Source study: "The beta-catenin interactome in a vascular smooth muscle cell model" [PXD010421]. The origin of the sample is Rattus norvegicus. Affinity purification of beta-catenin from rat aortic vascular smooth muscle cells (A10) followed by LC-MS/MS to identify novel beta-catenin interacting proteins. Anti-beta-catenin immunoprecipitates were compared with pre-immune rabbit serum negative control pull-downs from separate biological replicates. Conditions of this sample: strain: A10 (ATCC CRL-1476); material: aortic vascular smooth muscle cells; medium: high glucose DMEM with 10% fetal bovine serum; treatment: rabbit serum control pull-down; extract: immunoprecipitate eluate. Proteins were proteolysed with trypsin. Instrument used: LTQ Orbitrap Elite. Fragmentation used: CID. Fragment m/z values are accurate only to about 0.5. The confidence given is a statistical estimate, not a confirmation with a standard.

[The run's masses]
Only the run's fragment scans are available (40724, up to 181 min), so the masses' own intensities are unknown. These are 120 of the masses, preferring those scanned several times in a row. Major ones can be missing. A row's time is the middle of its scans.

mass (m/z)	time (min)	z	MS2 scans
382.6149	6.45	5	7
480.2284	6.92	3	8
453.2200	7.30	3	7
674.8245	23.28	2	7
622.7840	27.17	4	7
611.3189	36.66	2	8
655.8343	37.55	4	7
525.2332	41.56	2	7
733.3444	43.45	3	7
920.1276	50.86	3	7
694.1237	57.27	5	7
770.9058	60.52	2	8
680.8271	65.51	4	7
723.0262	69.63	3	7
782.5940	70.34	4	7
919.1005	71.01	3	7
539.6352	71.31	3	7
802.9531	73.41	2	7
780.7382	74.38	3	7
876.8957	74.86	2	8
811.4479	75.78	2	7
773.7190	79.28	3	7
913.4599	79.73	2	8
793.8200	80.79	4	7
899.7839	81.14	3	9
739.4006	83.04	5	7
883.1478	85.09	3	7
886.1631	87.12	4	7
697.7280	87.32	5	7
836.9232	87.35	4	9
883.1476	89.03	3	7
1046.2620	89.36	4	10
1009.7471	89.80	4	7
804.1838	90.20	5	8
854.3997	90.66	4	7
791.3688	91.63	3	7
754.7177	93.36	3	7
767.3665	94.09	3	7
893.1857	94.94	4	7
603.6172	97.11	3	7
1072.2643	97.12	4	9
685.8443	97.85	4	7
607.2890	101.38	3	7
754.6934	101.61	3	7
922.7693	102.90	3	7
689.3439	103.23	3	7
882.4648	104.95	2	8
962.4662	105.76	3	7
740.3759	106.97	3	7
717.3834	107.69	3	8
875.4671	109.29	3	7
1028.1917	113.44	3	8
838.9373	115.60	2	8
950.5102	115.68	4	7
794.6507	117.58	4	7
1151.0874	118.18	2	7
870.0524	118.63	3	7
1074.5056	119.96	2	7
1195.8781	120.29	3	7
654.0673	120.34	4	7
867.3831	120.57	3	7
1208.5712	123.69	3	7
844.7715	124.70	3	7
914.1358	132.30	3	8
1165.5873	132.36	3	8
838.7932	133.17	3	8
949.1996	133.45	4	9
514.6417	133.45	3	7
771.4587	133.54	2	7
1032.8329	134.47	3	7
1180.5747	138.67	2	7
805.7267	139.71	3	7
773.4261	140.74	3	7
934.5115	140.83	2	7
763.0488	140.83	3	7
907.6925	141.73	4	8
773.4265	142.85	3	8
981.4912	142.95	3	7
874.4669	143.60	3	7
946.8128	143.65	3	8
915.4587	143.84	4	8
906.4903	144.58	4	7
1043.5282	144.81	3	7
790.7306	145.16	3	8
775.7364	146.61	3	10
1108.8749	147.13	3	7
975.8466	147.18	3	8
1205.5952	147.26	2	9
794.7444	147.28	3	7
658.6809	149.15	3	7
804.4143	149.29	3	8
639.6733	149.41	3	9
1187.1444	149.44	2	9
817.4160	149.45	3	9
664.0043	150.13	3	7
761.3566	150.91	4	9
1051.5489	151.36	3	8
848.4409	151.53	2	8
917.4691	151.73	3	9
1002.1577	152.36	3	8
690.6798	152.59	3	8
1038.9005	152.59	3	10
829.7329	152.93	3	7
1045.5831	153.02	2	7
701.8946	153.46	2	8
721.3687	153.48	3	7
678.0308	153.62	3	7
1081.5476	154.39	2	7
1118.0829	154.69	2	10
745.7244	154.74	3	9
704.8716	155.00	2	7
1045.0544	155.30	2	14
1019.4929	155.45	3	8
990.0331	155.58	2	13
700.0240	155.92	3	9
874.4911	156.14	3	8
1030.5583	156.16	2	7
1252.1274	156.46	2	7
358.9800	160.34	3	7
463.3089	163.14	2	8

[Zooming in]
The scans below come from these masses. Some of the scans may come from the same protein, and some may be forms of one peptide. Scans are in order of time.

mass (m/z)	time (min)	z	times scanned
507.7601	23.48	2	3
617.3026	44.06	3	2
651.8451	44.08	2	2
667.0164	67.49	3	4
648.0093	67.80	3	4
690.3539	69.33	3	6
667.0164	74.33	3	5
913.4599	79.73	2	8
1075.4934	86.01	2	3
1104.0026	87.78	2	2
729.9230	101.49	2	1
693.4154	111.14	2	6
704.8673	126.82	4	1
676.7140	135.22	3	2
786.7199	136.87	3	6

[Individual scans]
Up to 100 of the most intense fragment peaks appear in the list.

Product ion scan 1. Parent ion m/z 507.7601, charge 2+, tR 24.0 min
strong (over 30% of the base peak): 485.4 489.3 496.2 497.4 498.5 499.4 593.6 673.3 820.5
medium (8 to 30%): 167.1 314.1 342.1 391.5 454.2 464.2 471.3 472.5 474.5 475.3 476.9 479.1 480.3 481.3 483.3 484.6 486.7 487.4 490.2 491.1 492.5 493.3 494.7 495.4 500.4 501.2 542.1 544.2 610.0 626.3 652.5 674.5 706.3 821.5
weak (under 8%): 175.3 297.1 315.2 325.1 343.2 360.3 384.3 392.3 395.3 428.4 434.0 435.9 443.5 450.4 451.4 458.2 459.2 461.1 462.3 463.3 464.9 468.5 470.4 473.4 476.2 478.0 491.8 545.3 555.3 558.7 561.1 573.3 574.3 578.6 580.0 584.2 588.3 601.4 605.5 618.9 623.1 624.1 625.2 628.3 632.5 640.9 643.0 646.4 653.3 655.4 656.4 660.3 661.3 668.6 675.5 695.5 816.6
Candidate peptides:
  H[Carbamidomethyl]FEALANR, 50%
  [Carbamidomethyl]-HFEALANR, 35%
Fragment matches, assuming the first: {"167.1": "a1+", "314.1": "a2+", "342.1": "b2+", "471.3": "b3+", "498.5": "p-H2O++", "542.1": "b4+", "544.2": "y5+", "545.3": "y5+ M+1", "673.3": "y6+", "674.5": "y6+ M+1", "820.5": "y7+", "821.5": "y7+ M+1"}

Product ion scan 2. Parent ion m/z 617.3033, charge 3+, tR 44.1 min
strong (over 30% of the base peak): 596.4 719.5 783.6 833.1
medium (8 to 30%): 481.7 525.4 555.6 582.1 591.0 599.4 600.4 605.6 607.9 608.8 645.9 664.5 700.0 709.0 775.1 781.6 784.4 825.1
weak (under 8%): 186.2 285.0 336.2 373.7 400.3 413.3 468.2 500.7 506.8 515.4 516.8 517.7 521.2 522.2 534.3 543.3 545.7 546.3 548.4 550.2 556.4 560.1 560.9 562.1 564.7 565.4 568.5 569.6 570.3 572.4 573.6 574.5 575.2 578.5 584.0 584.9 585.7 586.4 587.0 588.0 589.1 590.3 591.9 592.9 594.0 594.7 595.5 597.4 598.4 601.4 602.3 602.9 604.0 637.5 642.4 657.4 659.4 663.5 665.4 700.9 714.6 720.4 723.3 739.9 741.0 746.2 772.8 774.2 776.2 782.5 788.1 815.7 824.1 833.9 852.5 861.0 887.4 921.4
Candidate peptides:
  [Carbamidomethyl]-GAVQFVTQYQHSSGQR, 65%
Fragment matches: {"186.2": "b2+", "413.3": "b4+", "481.7": "y8++", "534.3": "y5+", "555.6": "y14+++", "596.4": "y10++", "645.9": "y11++", "659.4": "b6+", "719.5": "y12++", "783.6": "y13++", "833.1": "y14++"}

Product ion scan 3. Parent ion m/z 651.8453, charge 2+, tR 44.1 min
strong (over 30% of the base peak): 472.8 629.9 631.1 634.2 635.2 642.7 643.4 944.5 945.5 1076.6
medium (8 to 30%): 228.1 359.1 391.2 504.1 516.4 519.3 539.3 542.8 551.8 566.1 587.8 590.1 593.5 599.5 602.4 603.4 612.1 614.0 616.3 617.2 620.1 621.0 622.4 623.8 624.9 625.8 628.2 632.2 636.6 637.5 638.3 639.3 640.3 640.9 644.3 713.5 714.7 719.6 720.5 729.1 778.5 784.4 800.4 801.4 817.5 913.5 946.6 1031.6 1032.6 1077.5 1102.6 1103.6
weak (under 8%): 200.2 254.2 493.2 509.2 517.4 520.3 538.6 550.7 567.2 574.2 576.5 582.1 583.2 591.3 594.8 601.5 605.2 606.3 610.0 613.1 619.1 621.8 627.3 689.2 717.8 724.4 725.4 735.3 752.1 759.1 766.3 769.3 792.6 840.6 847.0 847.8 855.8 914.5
Candidate peptides:
  VTASPQSLC[Carbamidomethyl]ALR, 99%
Fragment matches: {"254.2": "b3-H2O+", "359.1": "b4+ or y3+", "472.8": "y8++", "516.4": "y9++", "519.3": "y4+", "551.8": "y10++", "602.4": "y11++", "642.7": "p-H2O++", "766.3": "b8-H2O+", "784.4": "b8+", "944.5": "y8+", "945.5": "y8+ M+1", "1031.6": "y9+", "1032.6": "y9+ M+1", "1102.6": "y10+"}

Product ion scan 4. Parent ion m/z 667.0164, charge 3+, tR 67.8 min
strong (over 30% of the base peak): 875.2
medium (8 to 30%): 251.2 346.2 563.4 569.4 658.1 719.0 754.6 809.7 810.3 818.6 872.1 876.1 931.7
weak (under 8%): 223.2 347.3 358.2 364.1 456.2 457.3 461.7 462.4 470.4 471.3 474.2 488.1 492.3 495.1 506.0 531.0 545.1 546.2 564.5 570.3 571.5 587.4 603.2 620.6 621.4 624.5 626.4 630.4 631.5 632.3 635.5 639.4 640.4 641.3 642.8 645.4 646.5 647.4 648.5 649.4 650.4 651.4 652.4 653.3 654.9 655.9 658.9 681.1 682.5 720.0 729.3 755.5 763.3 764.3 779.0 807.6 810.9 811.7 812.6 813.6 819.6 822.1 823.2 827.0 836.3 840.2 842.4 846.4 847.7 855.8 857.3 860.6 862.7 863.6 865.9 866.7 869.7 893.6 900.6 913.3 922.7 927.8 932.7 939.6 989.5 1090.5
Candidate peptides: no peptide assigned

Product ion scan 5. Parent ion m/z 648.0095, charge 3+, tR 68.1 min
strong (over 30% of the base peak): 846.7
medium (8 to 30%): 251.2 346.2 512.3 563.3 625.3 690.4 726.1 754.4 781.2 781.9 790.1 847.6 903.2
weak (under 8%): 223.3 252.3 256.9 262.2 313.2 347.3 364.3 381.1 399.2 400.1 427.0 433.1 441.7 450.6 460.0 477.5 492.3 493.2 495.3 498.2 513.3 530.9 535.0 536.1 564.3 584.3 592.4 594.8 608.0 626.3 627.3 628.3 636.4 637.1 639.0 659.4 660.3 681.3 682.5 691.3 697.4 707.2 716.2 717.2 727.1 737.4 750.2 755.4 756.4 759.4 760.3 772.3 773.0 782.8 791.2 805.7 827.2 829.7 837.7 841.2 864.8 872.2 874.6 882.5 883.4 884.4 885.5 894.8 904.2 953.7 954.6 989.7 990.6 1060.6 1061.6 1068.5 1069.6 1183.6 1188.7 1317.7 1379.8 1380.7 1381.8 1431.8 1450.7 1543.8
Candidate peptides:
  HLLQAPVDDAQEILHSR, 99%
Fragment matches: {"251.2": "b2+", "262.2": "y2+", "346.2": "b3-H2O+", "364.3": "b3+", "399.2": "y3+", "400.1": "y3+ M+1", "492.3": "b4+", "512.3": "y4+", "513.3": "y4+ M+1", "530.9": "b10++", "535.0": "y9++", "563.3": "b5+", "564.3": "b5+ M+1", "625.3": "y5+", "659.4": "b12++", "681.3": "y12-H2O++", "690.4": "y12++", "726.1": "y13++", "754.4": "y6+", "755.4": "y6+ M+1", "759.4": "b7+", "760.3": "b7+ M+1", "781.2": "y14-H2O++ or y14-NH3++", "790.1": "y14++", "846.7": "y15++", "874.6": "b8+", "882.5": "y7+", "883.4": "y7+ M+1", "903.2": "y16++", "1060.6": "b10+", "1061.6": "b10+ M+1", "1068.5": "y9+", "1069.6": "y9+ M+1", "1183.6": "y10+", "1317.7": "b12+", "1450.7": "y13+", "1543.8": "b14+"}

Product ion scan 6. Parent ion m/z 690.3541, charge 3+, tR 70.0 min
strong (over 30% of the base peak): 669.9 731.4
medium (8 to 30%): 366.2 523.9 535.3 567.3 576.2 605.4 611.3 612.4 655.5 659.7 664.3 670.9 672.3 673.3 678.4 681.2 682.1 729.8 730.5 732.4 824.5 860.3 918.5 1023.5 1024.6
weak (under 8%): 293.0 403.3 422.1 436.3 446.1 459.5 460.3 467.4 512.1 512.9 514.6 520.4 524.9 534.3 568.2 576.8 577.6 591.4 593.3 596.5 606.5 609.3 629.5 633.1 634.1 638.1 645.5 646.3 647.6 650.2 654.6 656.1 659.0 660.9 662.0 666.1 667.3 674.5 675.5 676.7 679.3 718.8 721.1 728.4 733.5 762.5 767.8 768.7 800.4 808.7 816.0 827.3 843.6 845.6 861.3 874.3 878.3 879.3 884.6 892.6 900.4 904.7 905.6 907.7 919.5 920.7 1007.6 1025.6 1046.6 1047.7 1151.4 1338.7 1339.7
Candidate peptides:
  ERPDLPPIQYEPVLC[Carbamidomethyl]SR, 99%
Fragment matches: {"366.2": "y6++ or b3-NH3+", "422.1": "y3+", "523.9": "b9++", "535.3": "y4+", "567.3": "y9-H2O++", "576.2": "y9++", "593.3": "b5-H2O+", "605.4": "b10++", "611.3": "b5+", "669.9": "b11++", "672.3": "y11-H2O++", "681.2": "y11++", "729.8": "y12++", "731.4": "y6+", "732.4": "y6+ M+1", "824.5": "b14++", "860.3": "y7+", "861.3": "y7+ M+1", "892.6": "y15++", "918.5": "b8+", "919.5": "b8+ M+1", "1023.5": "y8+", "1024.6": "y8+ M+1", "1046.6": "b9+", "1047.7": "b9+ M+1", "1338.7": "b11+", "1339.7": "b11+ M+1"}

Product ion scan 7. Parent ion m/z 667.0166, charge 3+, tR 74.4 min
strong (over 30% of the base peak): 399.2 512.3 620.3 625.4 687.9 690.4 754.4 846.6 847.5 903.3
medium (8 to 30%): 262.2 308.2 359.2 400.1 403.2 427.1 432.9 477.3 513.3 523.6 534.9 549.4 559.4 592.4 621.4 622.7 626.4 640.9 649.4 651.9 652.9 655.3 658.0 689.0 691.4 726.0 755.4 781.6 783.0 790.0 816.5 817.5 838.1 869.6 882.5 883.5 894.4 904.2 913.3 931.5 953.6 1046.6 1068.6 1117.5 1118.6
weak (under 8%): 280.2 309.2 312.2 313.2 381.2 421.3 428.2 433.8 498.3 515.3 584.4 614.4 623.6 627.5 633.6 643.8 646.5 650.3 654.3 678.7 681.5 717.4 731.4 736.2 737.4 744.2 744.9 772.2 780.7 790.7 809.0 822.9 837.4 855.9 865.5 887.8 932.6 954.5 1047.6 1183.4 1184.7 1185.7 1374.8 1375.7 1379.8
Relative to scan 5, this peptide measures about 57.02 Da heavier. Recurring here: scan 5's y7+, y9+, y9++, y12++, y13++, y14++, y15++ and y16++. Moved by the same mass: that scan's b2+ to 308.2, b3+ to 421.3, b4+ to 549.4, b5+ to 620.3, b7+ to 816.5.
Candidate peptides:
  H[Carbamidomethyl]LLQAPVDDAQEILHSR, 65%
  [Carbamidomethyl]-HLLQAPVDDAQEILHSR, 25%
Fragment matches, assuming the first: {"262.2": "y2+", "280.2": "a2+", "308.2": "b2+", "359.2": "b6++", "381.2": "y3-H2O+", "399.2": "y3+", "400.1": "y3+ M+1", "403.2": "b3-H2O+", "421.3": "b3+", "477.3": "y8++", "512.3": "y4+", "513.3": "y4+ M+1", "523.6": "b9++", "534.9": "y9++", "549.4": "b4+", "559.4": "b10++", "592.4": "y10++", "620.3": "b5+", "621.4": "b5+ M+1", "625.4": "y5+", "626.4": "y5+ M+1", "687.9": "b12++", "690.4": "y12++", "717.4": "b6+", "726.0": "y13++", "737.4": "y6-NH3+", "754.4": "y6+", "755.4": "y6+ M+1", "790.0": "y14++", "816.5": "b7+", "817.5": "b7+ M+1", "846.6": "y15++", "865.5": "y7-NH3+", "869.6": "b15++", "882.5": "y7+", "903.3": "y16++", "913.3": "b16++", "931.5": "b8+", "932.6": "b8+ M+1", "953.6": "y8+", "954.5": "y8+ M+1", "1046.6": "b9+", "1047.6": "b9+ M+1", "1068.6": "y9+", "1117.5": "b10+", "1374.8": "b12+"}

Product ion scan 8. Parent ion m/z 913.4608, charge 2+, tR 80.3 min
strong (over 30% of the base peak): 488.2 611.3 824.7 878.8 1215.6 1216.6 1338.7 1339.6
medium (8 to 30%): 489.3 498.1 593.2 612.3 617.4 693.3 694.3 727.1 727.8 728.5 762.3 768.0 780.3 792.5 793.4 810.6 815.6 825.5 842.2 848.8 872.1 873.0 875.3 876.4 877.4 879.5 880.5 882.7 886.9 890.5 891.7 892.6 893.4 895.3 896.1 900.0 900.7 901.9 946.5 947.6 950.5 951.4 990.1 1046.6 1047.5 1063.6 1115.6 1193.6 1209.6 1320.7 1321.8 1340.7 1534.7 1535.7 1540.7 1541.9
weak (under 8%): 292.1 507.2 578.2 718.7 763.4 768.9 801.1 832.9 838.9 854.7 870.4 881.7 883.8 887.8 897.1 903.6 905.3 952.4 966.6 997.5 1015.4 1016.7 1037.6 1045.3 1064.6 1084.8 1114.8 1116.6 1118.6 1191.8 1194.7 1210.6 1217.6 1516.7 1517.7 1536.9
Compared with scan 6, the neutral mass is about 243.13 Da lighter. Shared peaks include scan 6's b5+, b9+, b11+ and b14++. Shifted by that mass: that scan's y4+ to 292.1 (y2+ here), y6+ to 488.2 (y4+ here), y7+ to 617.4 (y5+ here), y8+ to 780.3 (y6+ here).
Candidate peptides:
  ERPDLPPIQYEPVLC[Carbamidomethyl], 99%
Fragment matches: {"292.1": "y2+", "488.2": "y4+", "489.3": "y4+ M+1", "498.1": "b4+", "593.2": "b5-H2O+", "611.3": "b5+", "612.3": "b5+ M+1", "617.4": "y5+", "762.3": "y6-H2O+", "768.0": "b13++", "780.3": "y6+", "824.7": "b14++", "848.8": "y14++", "1046.6": "b9+", "1047.5": "b9+ M+1", "1118.6": "y9+", "1209.6": "b10+", "1210.6": "b10+ M+1", "1215.6": "y10+", "1216.6": "y10+ M+1", "1320.7": "b11-H2O+", "1321.8": "b11-H2O+ M+1", "1338.7": "b11+", "1339.6": "b11+ M+1", "1516.7": "b13-H2O+", "1534.7": "b13+", "1535.7": "b13+ M+1", "1540.7": "y13+", "1541.9": "y13+ M+1"}

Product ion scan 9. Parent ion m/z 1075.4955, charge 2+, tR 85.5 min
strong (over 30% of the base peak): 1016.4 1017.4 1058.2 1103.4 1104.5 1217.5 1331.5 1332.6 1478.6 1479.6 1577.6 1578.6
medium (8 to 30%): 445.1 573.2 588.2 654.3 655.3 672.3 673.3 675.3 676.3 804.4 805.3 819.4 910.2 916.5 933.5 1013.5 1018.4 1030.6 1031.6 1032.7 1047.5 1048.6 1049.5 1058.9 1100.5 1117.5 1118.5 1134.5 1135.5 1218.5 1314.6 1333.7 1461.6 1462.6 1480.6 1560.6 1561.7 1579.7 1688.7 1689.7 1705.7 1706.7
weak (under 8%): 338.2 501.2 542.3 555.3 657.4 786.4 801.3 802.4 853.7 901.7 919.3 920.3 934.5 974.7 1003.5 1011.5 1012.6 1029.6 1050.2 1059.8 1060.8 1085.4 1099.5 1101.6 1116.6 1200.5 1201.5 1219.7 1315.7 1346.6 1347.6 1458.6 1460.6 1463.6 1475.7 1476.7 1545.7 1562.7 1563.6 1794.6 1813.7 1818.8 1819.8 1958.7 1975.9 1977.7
Candidate peptides:
  SPFLQVFNNSPDESSYYR, 99%
Fragment matches: {"338.2": "y2+", "445.1": "b4+", "501.2": "y3+", "555.3": "b5-H2O+", "573.2": "b5+", "588.2": "y4+", "654.3": "b6-H2O+", "655.3": "b6-NH3+", "672.3": "b6+", "675.3": "y5+", "676.3": "y5+ M+1", "786.4": "y6-H2O+", "801.3": "b7-H2O+", "804.4": "y6+", "805.3": "y6+ M+1", "819.4": "b7+", "910.2": "y15++", "916.5": "b8-NH3+", "919.3": "y7+", "933.5": "b8+", "934.5": "b8+ M+1", "1016.4": "y8+", "1017.4": "y8+ M+1", "1029.6": "b9-H2O+", "1030.6": "b9-NH3+", "1031.6": "b9-NH3+ M+1", "1047.5": "b9+", "1048.6": "b9+ M+1", "1085.4": "y9-H2O+", "1103.4": "y9+", "1104.5": "y9+ M+1", "1116.6": "b10-H2O+", "1117.5": "b10-NH3+", "1118.5": "b10-NH3+ M+1", "1134.5": "b10+", "1135.5": "b10+ M+1", "1200.5": "y10-NH3+", "1201.5": "y10-NH3+ M+1", "1217.5": "y10+", "1218.5": "y10+ M+1", "1331.5": "y11+", "1332.6": "y11+ M+1", "1346.6": "b12+", "1347.6": "b12+ M+1", "1458.6": "b13-NH3+", "1460.6": "y12-H2O+", "1461.6": "y12-NH3+", "1462.6": "y12-NH3+ M+1", "1475.7": "b13+", "1478.6": "y12+", "1479.6": "y12+ M+1", "1545.7": "b14-NH3+", "1560.6": "y13-NH3+", "1561.7": "y13-NH3+ M+1", "1562.7": "b14+", "1563.6": "b14+ M+1", "1577.6": "y13+", "1578.6": "y13+ M+1", "1688.7": "y14-NH3+", "1689.7": "y14-NH3+ M+1", "1705.7": "y14+", "1706.7": "y14+ M+1", "1818.8": "y15+", "1819.8": "y15+ M+1", "1975.9": "b17+"}

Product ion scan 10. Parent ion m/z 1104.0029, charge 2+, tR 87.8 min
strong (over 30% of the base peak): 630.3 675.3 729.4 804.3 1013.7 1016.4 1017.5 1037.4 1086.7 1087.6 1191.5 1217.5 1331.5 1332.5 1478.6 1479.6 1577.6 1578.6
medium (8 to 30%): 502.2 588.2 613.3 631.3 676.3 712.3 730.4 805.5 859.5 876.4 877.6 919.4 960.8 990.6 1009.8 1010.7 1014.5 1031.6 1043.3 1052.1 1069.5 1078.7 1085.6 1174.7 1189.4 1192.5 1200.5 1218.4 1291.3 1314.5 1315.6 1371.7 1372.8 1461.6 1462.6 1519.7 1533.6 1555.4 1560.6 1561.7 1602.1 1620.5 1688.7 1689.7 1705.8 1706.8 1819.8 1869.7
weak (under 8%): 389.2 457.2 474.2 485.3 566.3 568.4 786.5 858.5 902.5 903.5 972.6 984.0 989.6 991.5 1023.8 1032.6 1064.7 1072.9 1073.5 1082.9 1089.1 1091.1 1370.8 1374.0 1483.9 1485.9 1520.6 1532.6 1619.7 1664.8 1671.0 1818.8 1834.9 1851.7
Compared with scan 9, the neutral mass is about 57.01 Da heavier. Shared peaks include scan 9's y7+, y8+, y10+, y11+, y12+, y13+, y14+ and y15+. Moved by the same mass: that scan's b4+ to 502.2, b5+ to 630.3, b6+ to 729.4, b7+ to 876.4, b8+ to 990.6.
Candidate peptides:
  [Carbamidomethyl]-SPFLQVFNNSPDESSYYR, 85%
Fragment matches: {"389.2": "b3+", "474.2": "a4+", "485.3": "b4-NH3+", "502.2": "b4+", "588.2": "y4+", "613.3": "b5-NH3+", "630.3": "b5+", "631.3": "b5+ M+1", "675.3": "y5+", "676.3": "y5+ M+1", "712.3": "b6-NH3+", "729.4": "b6+", "730.4": "b6+ M+1", "804.3": "y6+", "805.5": "y6+ M+1", "858.5": "b7-H2O+", "859.5": "b7-NH3+", "876.4": "b7+", "877.6": "b7+ M+1", "919.4": "y7+", "990.6": "b8+", "991.5": "b8+ M+1", "1016.4": "y8+", "1017.5": "y8+ M+1", "1191.5": "b10+", "1192.5": "b10+ M+1", "1200.5": "y10-NH3+", "1217.5": "y10+", "1218.4": "y10+ M+1", "1314.5": "y11-NH3+", "1331.5": "y11+", "1332.5": "y11+ M+1", "1461.6": "y12-NH3+", "1462.6": "y12-NH3+ M+1", "1478.6": "y12+", "1479.6": "y12+ M+1", "1532.6": "b13+", "1560.6": "y13-NH3+", "1561.7": "y13-NH3+ M+1", "1577.6": "y13+", "1578.6": "y13+ M+1", "1619.7": "b14+", "1688.7": "b15-H2O+ or y14-NH3+", "1705.8": "y14+", "1706.8": "b15+", "1818.8": "y15+", "1851.7": "b16-H2O+", "1869.7": "b16+"}

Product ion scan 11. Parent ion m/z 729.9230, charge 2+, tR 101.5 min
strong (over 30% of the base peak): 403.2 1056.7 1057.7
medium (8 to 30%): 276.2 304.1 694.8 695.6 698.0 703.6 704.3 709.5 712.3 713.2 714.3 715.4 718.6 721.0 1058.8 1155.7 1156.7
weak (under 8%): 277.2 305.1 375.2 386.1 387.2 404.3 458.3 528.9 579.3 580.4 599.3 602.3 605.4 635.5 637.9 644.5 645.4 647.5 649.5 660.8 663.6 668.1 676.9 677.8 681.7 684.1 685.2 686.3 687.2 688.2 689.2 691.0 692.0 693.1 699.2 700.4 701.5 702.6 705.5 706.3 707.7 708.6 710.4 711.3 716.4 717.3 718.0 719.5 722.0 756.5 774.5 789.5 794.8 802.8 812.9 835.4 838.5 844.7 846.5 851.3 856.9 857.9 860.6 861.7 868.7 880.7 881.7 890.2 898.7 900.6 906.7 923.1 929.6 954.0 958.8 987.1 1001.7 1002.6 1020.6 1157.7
Candidate peptides:
  [Carbamidomethyl]-M[Oxidation]VVPVAALFTPLK, 75%
Fragment matches: {"276.2": "a2+", "304.1": "b2+", "375.2": "a3+", "403.2": "b3+", "404.3": "b3+ M+1", "458.3": "y4+", "599.3": "b5+", "605.4": "y5+", "718.6": "y6+", "719.5": "y6+ M+1", "721.0": "p-H2O++", "789.5": "y7+", "860.6": "y8+", "1001.7": "b9+", "1002.6": "b9+ M+1", "1056.7": "y10+", "1057.7": "y10+ M+1", "1155.7": "y11+", "1156.7": "y11+ M+1"}

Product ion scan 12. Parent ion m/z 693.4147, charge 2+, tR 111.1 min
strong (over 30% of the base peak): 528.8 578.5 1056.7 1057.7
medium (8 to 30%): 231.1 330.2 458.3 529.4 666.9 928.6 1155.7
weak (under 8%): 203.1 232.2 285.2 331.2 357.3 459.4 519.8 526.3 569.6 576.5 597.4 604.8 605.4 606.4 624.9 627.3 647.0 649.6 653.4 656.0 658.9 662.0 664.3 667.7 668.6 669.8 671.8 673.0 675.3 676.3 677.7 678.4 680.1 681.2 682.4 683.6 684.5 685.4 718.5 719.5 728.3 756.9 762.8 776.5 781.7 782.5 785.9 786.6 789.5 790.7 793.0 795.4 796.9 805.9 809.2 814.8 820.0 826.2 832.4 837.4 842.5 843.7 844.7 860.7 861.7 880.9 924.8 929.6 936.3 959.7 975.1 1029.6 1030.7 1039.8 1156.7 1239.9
Candidate peptides:
  MVVPVAALFTPLK, 99%
Fragment matches: {"203.1": "a2+", "231.1": "b2+", "330.2": "b3+", "357.3": "y3+", "458.3": "y4+", "459.4": "y4+ M+1", "528.8": "y10++", "578.5": "y11++", "597.4": "b6+", "605.4": "y5+", "606.4": "y5+ M+1", "684.5": "p-H2O++", "718.5": "y6+", "719.5": "y6+ M+1", "789.5": "y7+", "790.7": "y7+ M+1", "860.7": "y8+", "861.7": "y8+ M+1", "928.6": "b9+", "929.6": "b9+ M+1", "1029.6": "b10+", "1030.7": "b10+ M+1", "1056.7": "y10+", "1057.7": "y10+ M+1", "1155.7": "y11+", "1156.7": "y11+ M+1"}

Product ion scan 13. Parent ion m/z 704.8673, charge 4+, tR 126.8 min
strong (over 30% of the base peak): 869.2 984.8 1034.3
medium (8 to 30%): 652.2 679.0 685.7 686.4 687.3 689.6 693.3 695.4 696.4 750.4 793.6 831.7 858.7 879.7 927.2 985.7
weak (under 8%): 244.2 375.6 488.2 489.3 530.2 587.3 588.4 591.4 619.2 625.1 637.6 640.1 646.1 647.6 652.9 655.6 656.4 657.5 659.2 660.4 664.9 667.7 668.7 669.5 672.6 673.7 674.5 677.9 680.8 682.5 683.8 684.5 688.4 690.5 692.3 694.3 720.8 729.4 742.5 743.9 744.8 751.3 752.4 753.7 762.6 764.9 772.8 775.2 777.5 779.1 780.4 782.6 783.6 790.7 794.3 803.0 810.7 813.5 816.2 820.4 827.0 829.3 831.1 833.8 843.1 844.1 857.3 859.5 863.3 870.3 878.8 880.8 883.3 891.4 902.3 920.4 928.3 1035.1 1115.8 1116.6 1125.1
Candidate peptides: no confident match

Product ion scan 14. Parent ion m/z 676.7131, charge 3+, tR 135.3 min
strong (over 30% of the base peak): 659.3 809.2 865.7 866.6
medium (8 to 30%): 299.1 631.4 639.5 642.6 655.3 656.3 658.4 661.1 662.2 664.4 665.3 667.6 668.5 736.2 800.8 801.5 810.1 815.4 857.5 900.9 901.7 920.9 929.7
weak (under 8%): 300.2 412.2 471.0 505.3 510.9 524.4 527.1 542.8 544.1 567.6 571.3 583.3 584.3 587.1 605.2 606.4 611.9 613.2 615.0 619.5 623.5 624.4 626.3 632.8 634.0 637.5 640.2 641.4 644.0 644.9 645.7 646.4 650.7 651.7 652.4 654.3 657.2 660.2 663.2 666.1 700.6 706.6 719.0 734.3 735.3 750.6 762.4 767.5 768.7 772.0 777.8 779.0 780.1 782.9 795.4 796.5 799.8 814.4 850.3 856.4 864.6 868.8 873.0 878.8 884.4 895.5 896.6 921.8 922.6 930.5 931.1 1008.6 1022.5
Candidate peptides:
  [Carbamidomethyl]-LQIFFTNVIQALGEHLK, 85%
Fragment matches: {"299.1": "b2+", "412.2": "b3+", "583.3": "y5+", "631.4": "b10++", "662.2": "y12++", "767.5": "y7+", "809.2": "y14++", "865.7": "y15++", "895.5": "y8+", "896.6": "y8+ M+1", "929.7": "y16++", "1008.6": "y9+"}

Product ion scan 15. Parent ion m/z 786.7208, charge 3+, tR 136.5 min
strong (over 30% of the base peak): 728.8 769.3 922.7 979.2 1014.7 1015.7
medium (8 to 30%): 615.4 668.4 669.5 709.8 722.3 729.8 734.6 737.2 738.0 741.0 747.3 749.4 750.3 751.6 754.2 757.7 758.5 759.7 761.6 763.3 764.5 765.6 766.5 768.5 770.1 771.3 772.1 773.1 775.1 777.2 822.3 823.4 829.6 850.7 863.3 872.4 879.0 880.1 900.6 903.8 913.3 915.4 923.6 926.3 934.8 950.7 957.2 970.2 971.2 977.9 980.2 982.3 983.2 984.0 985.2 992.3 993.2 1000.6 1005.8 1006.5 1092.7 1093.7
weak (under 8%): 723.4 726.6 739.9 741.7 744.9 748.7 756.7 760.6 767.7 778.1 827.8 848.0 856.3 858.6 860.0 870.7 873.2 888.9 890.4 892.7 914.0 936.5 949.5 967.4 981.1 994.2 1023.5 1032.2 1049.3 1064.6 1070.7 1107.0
Candidate peptides: unidentified

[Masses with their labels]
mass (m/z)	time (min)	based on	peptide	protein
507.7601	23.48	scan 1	H[Carbamidomethyl]FEALANR (site uncertain)	Sec23a
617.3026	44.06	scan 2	[Carbamidomethyl]-GAVQFVTQYQHSSGQR (uncertain)	Sec23a, if the peptide is right
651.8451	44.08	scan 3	VTASPQSLC[Carbamidomethyl]ALR	A2M of Bos taurus, a contaminant
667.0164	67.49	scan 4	unassigned	-
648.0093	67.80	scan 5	HLLQAPVDDAQEILHSR	Sec23a
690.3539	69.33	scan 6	ERPDLPPIQYEPVLC[Carbamidomethyl]SR	Sec23a
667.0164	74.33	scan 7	H[Carbamidomethyl]LLQAPVDDAQEILHSR (site uncertain)	Sec23a
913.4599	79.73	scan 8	ERPDLPPIQYEPVLC[Carbamidomethyl]	Sec23a
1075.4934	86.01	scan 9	SPFLQVFNNSPDESSYYR	Sec23a
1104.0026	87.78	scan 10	[Carbamidomethyl]-SPFLQVFNNSPDESSYYR	Sec23a
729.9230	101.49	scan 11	[Carbamidomethyl]-M[Oxidation]VVPVAALFTPLK (uncertain)	Sec23a, if the peptide is right
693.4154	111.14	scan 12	MVVPVAALFTPLK	Sec23a
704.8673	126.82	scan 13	unassigned	-
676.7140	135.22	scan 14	[Carbamidomethyl]-LQIFFTNVIQALGEHLK	Ccnc
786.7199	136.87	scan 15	unassigned	-

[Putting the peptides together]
- Scans 1, 5, 6, 7, 8, 9, 10 and 12: 6 peptides of Protein transport protein SEC23 (Sec23a, F7F6X6). These scans cover residues 34-63, 330-337, 587-604 and 683-699 of its 765 residues. Scans 2 and 11 may belong here too.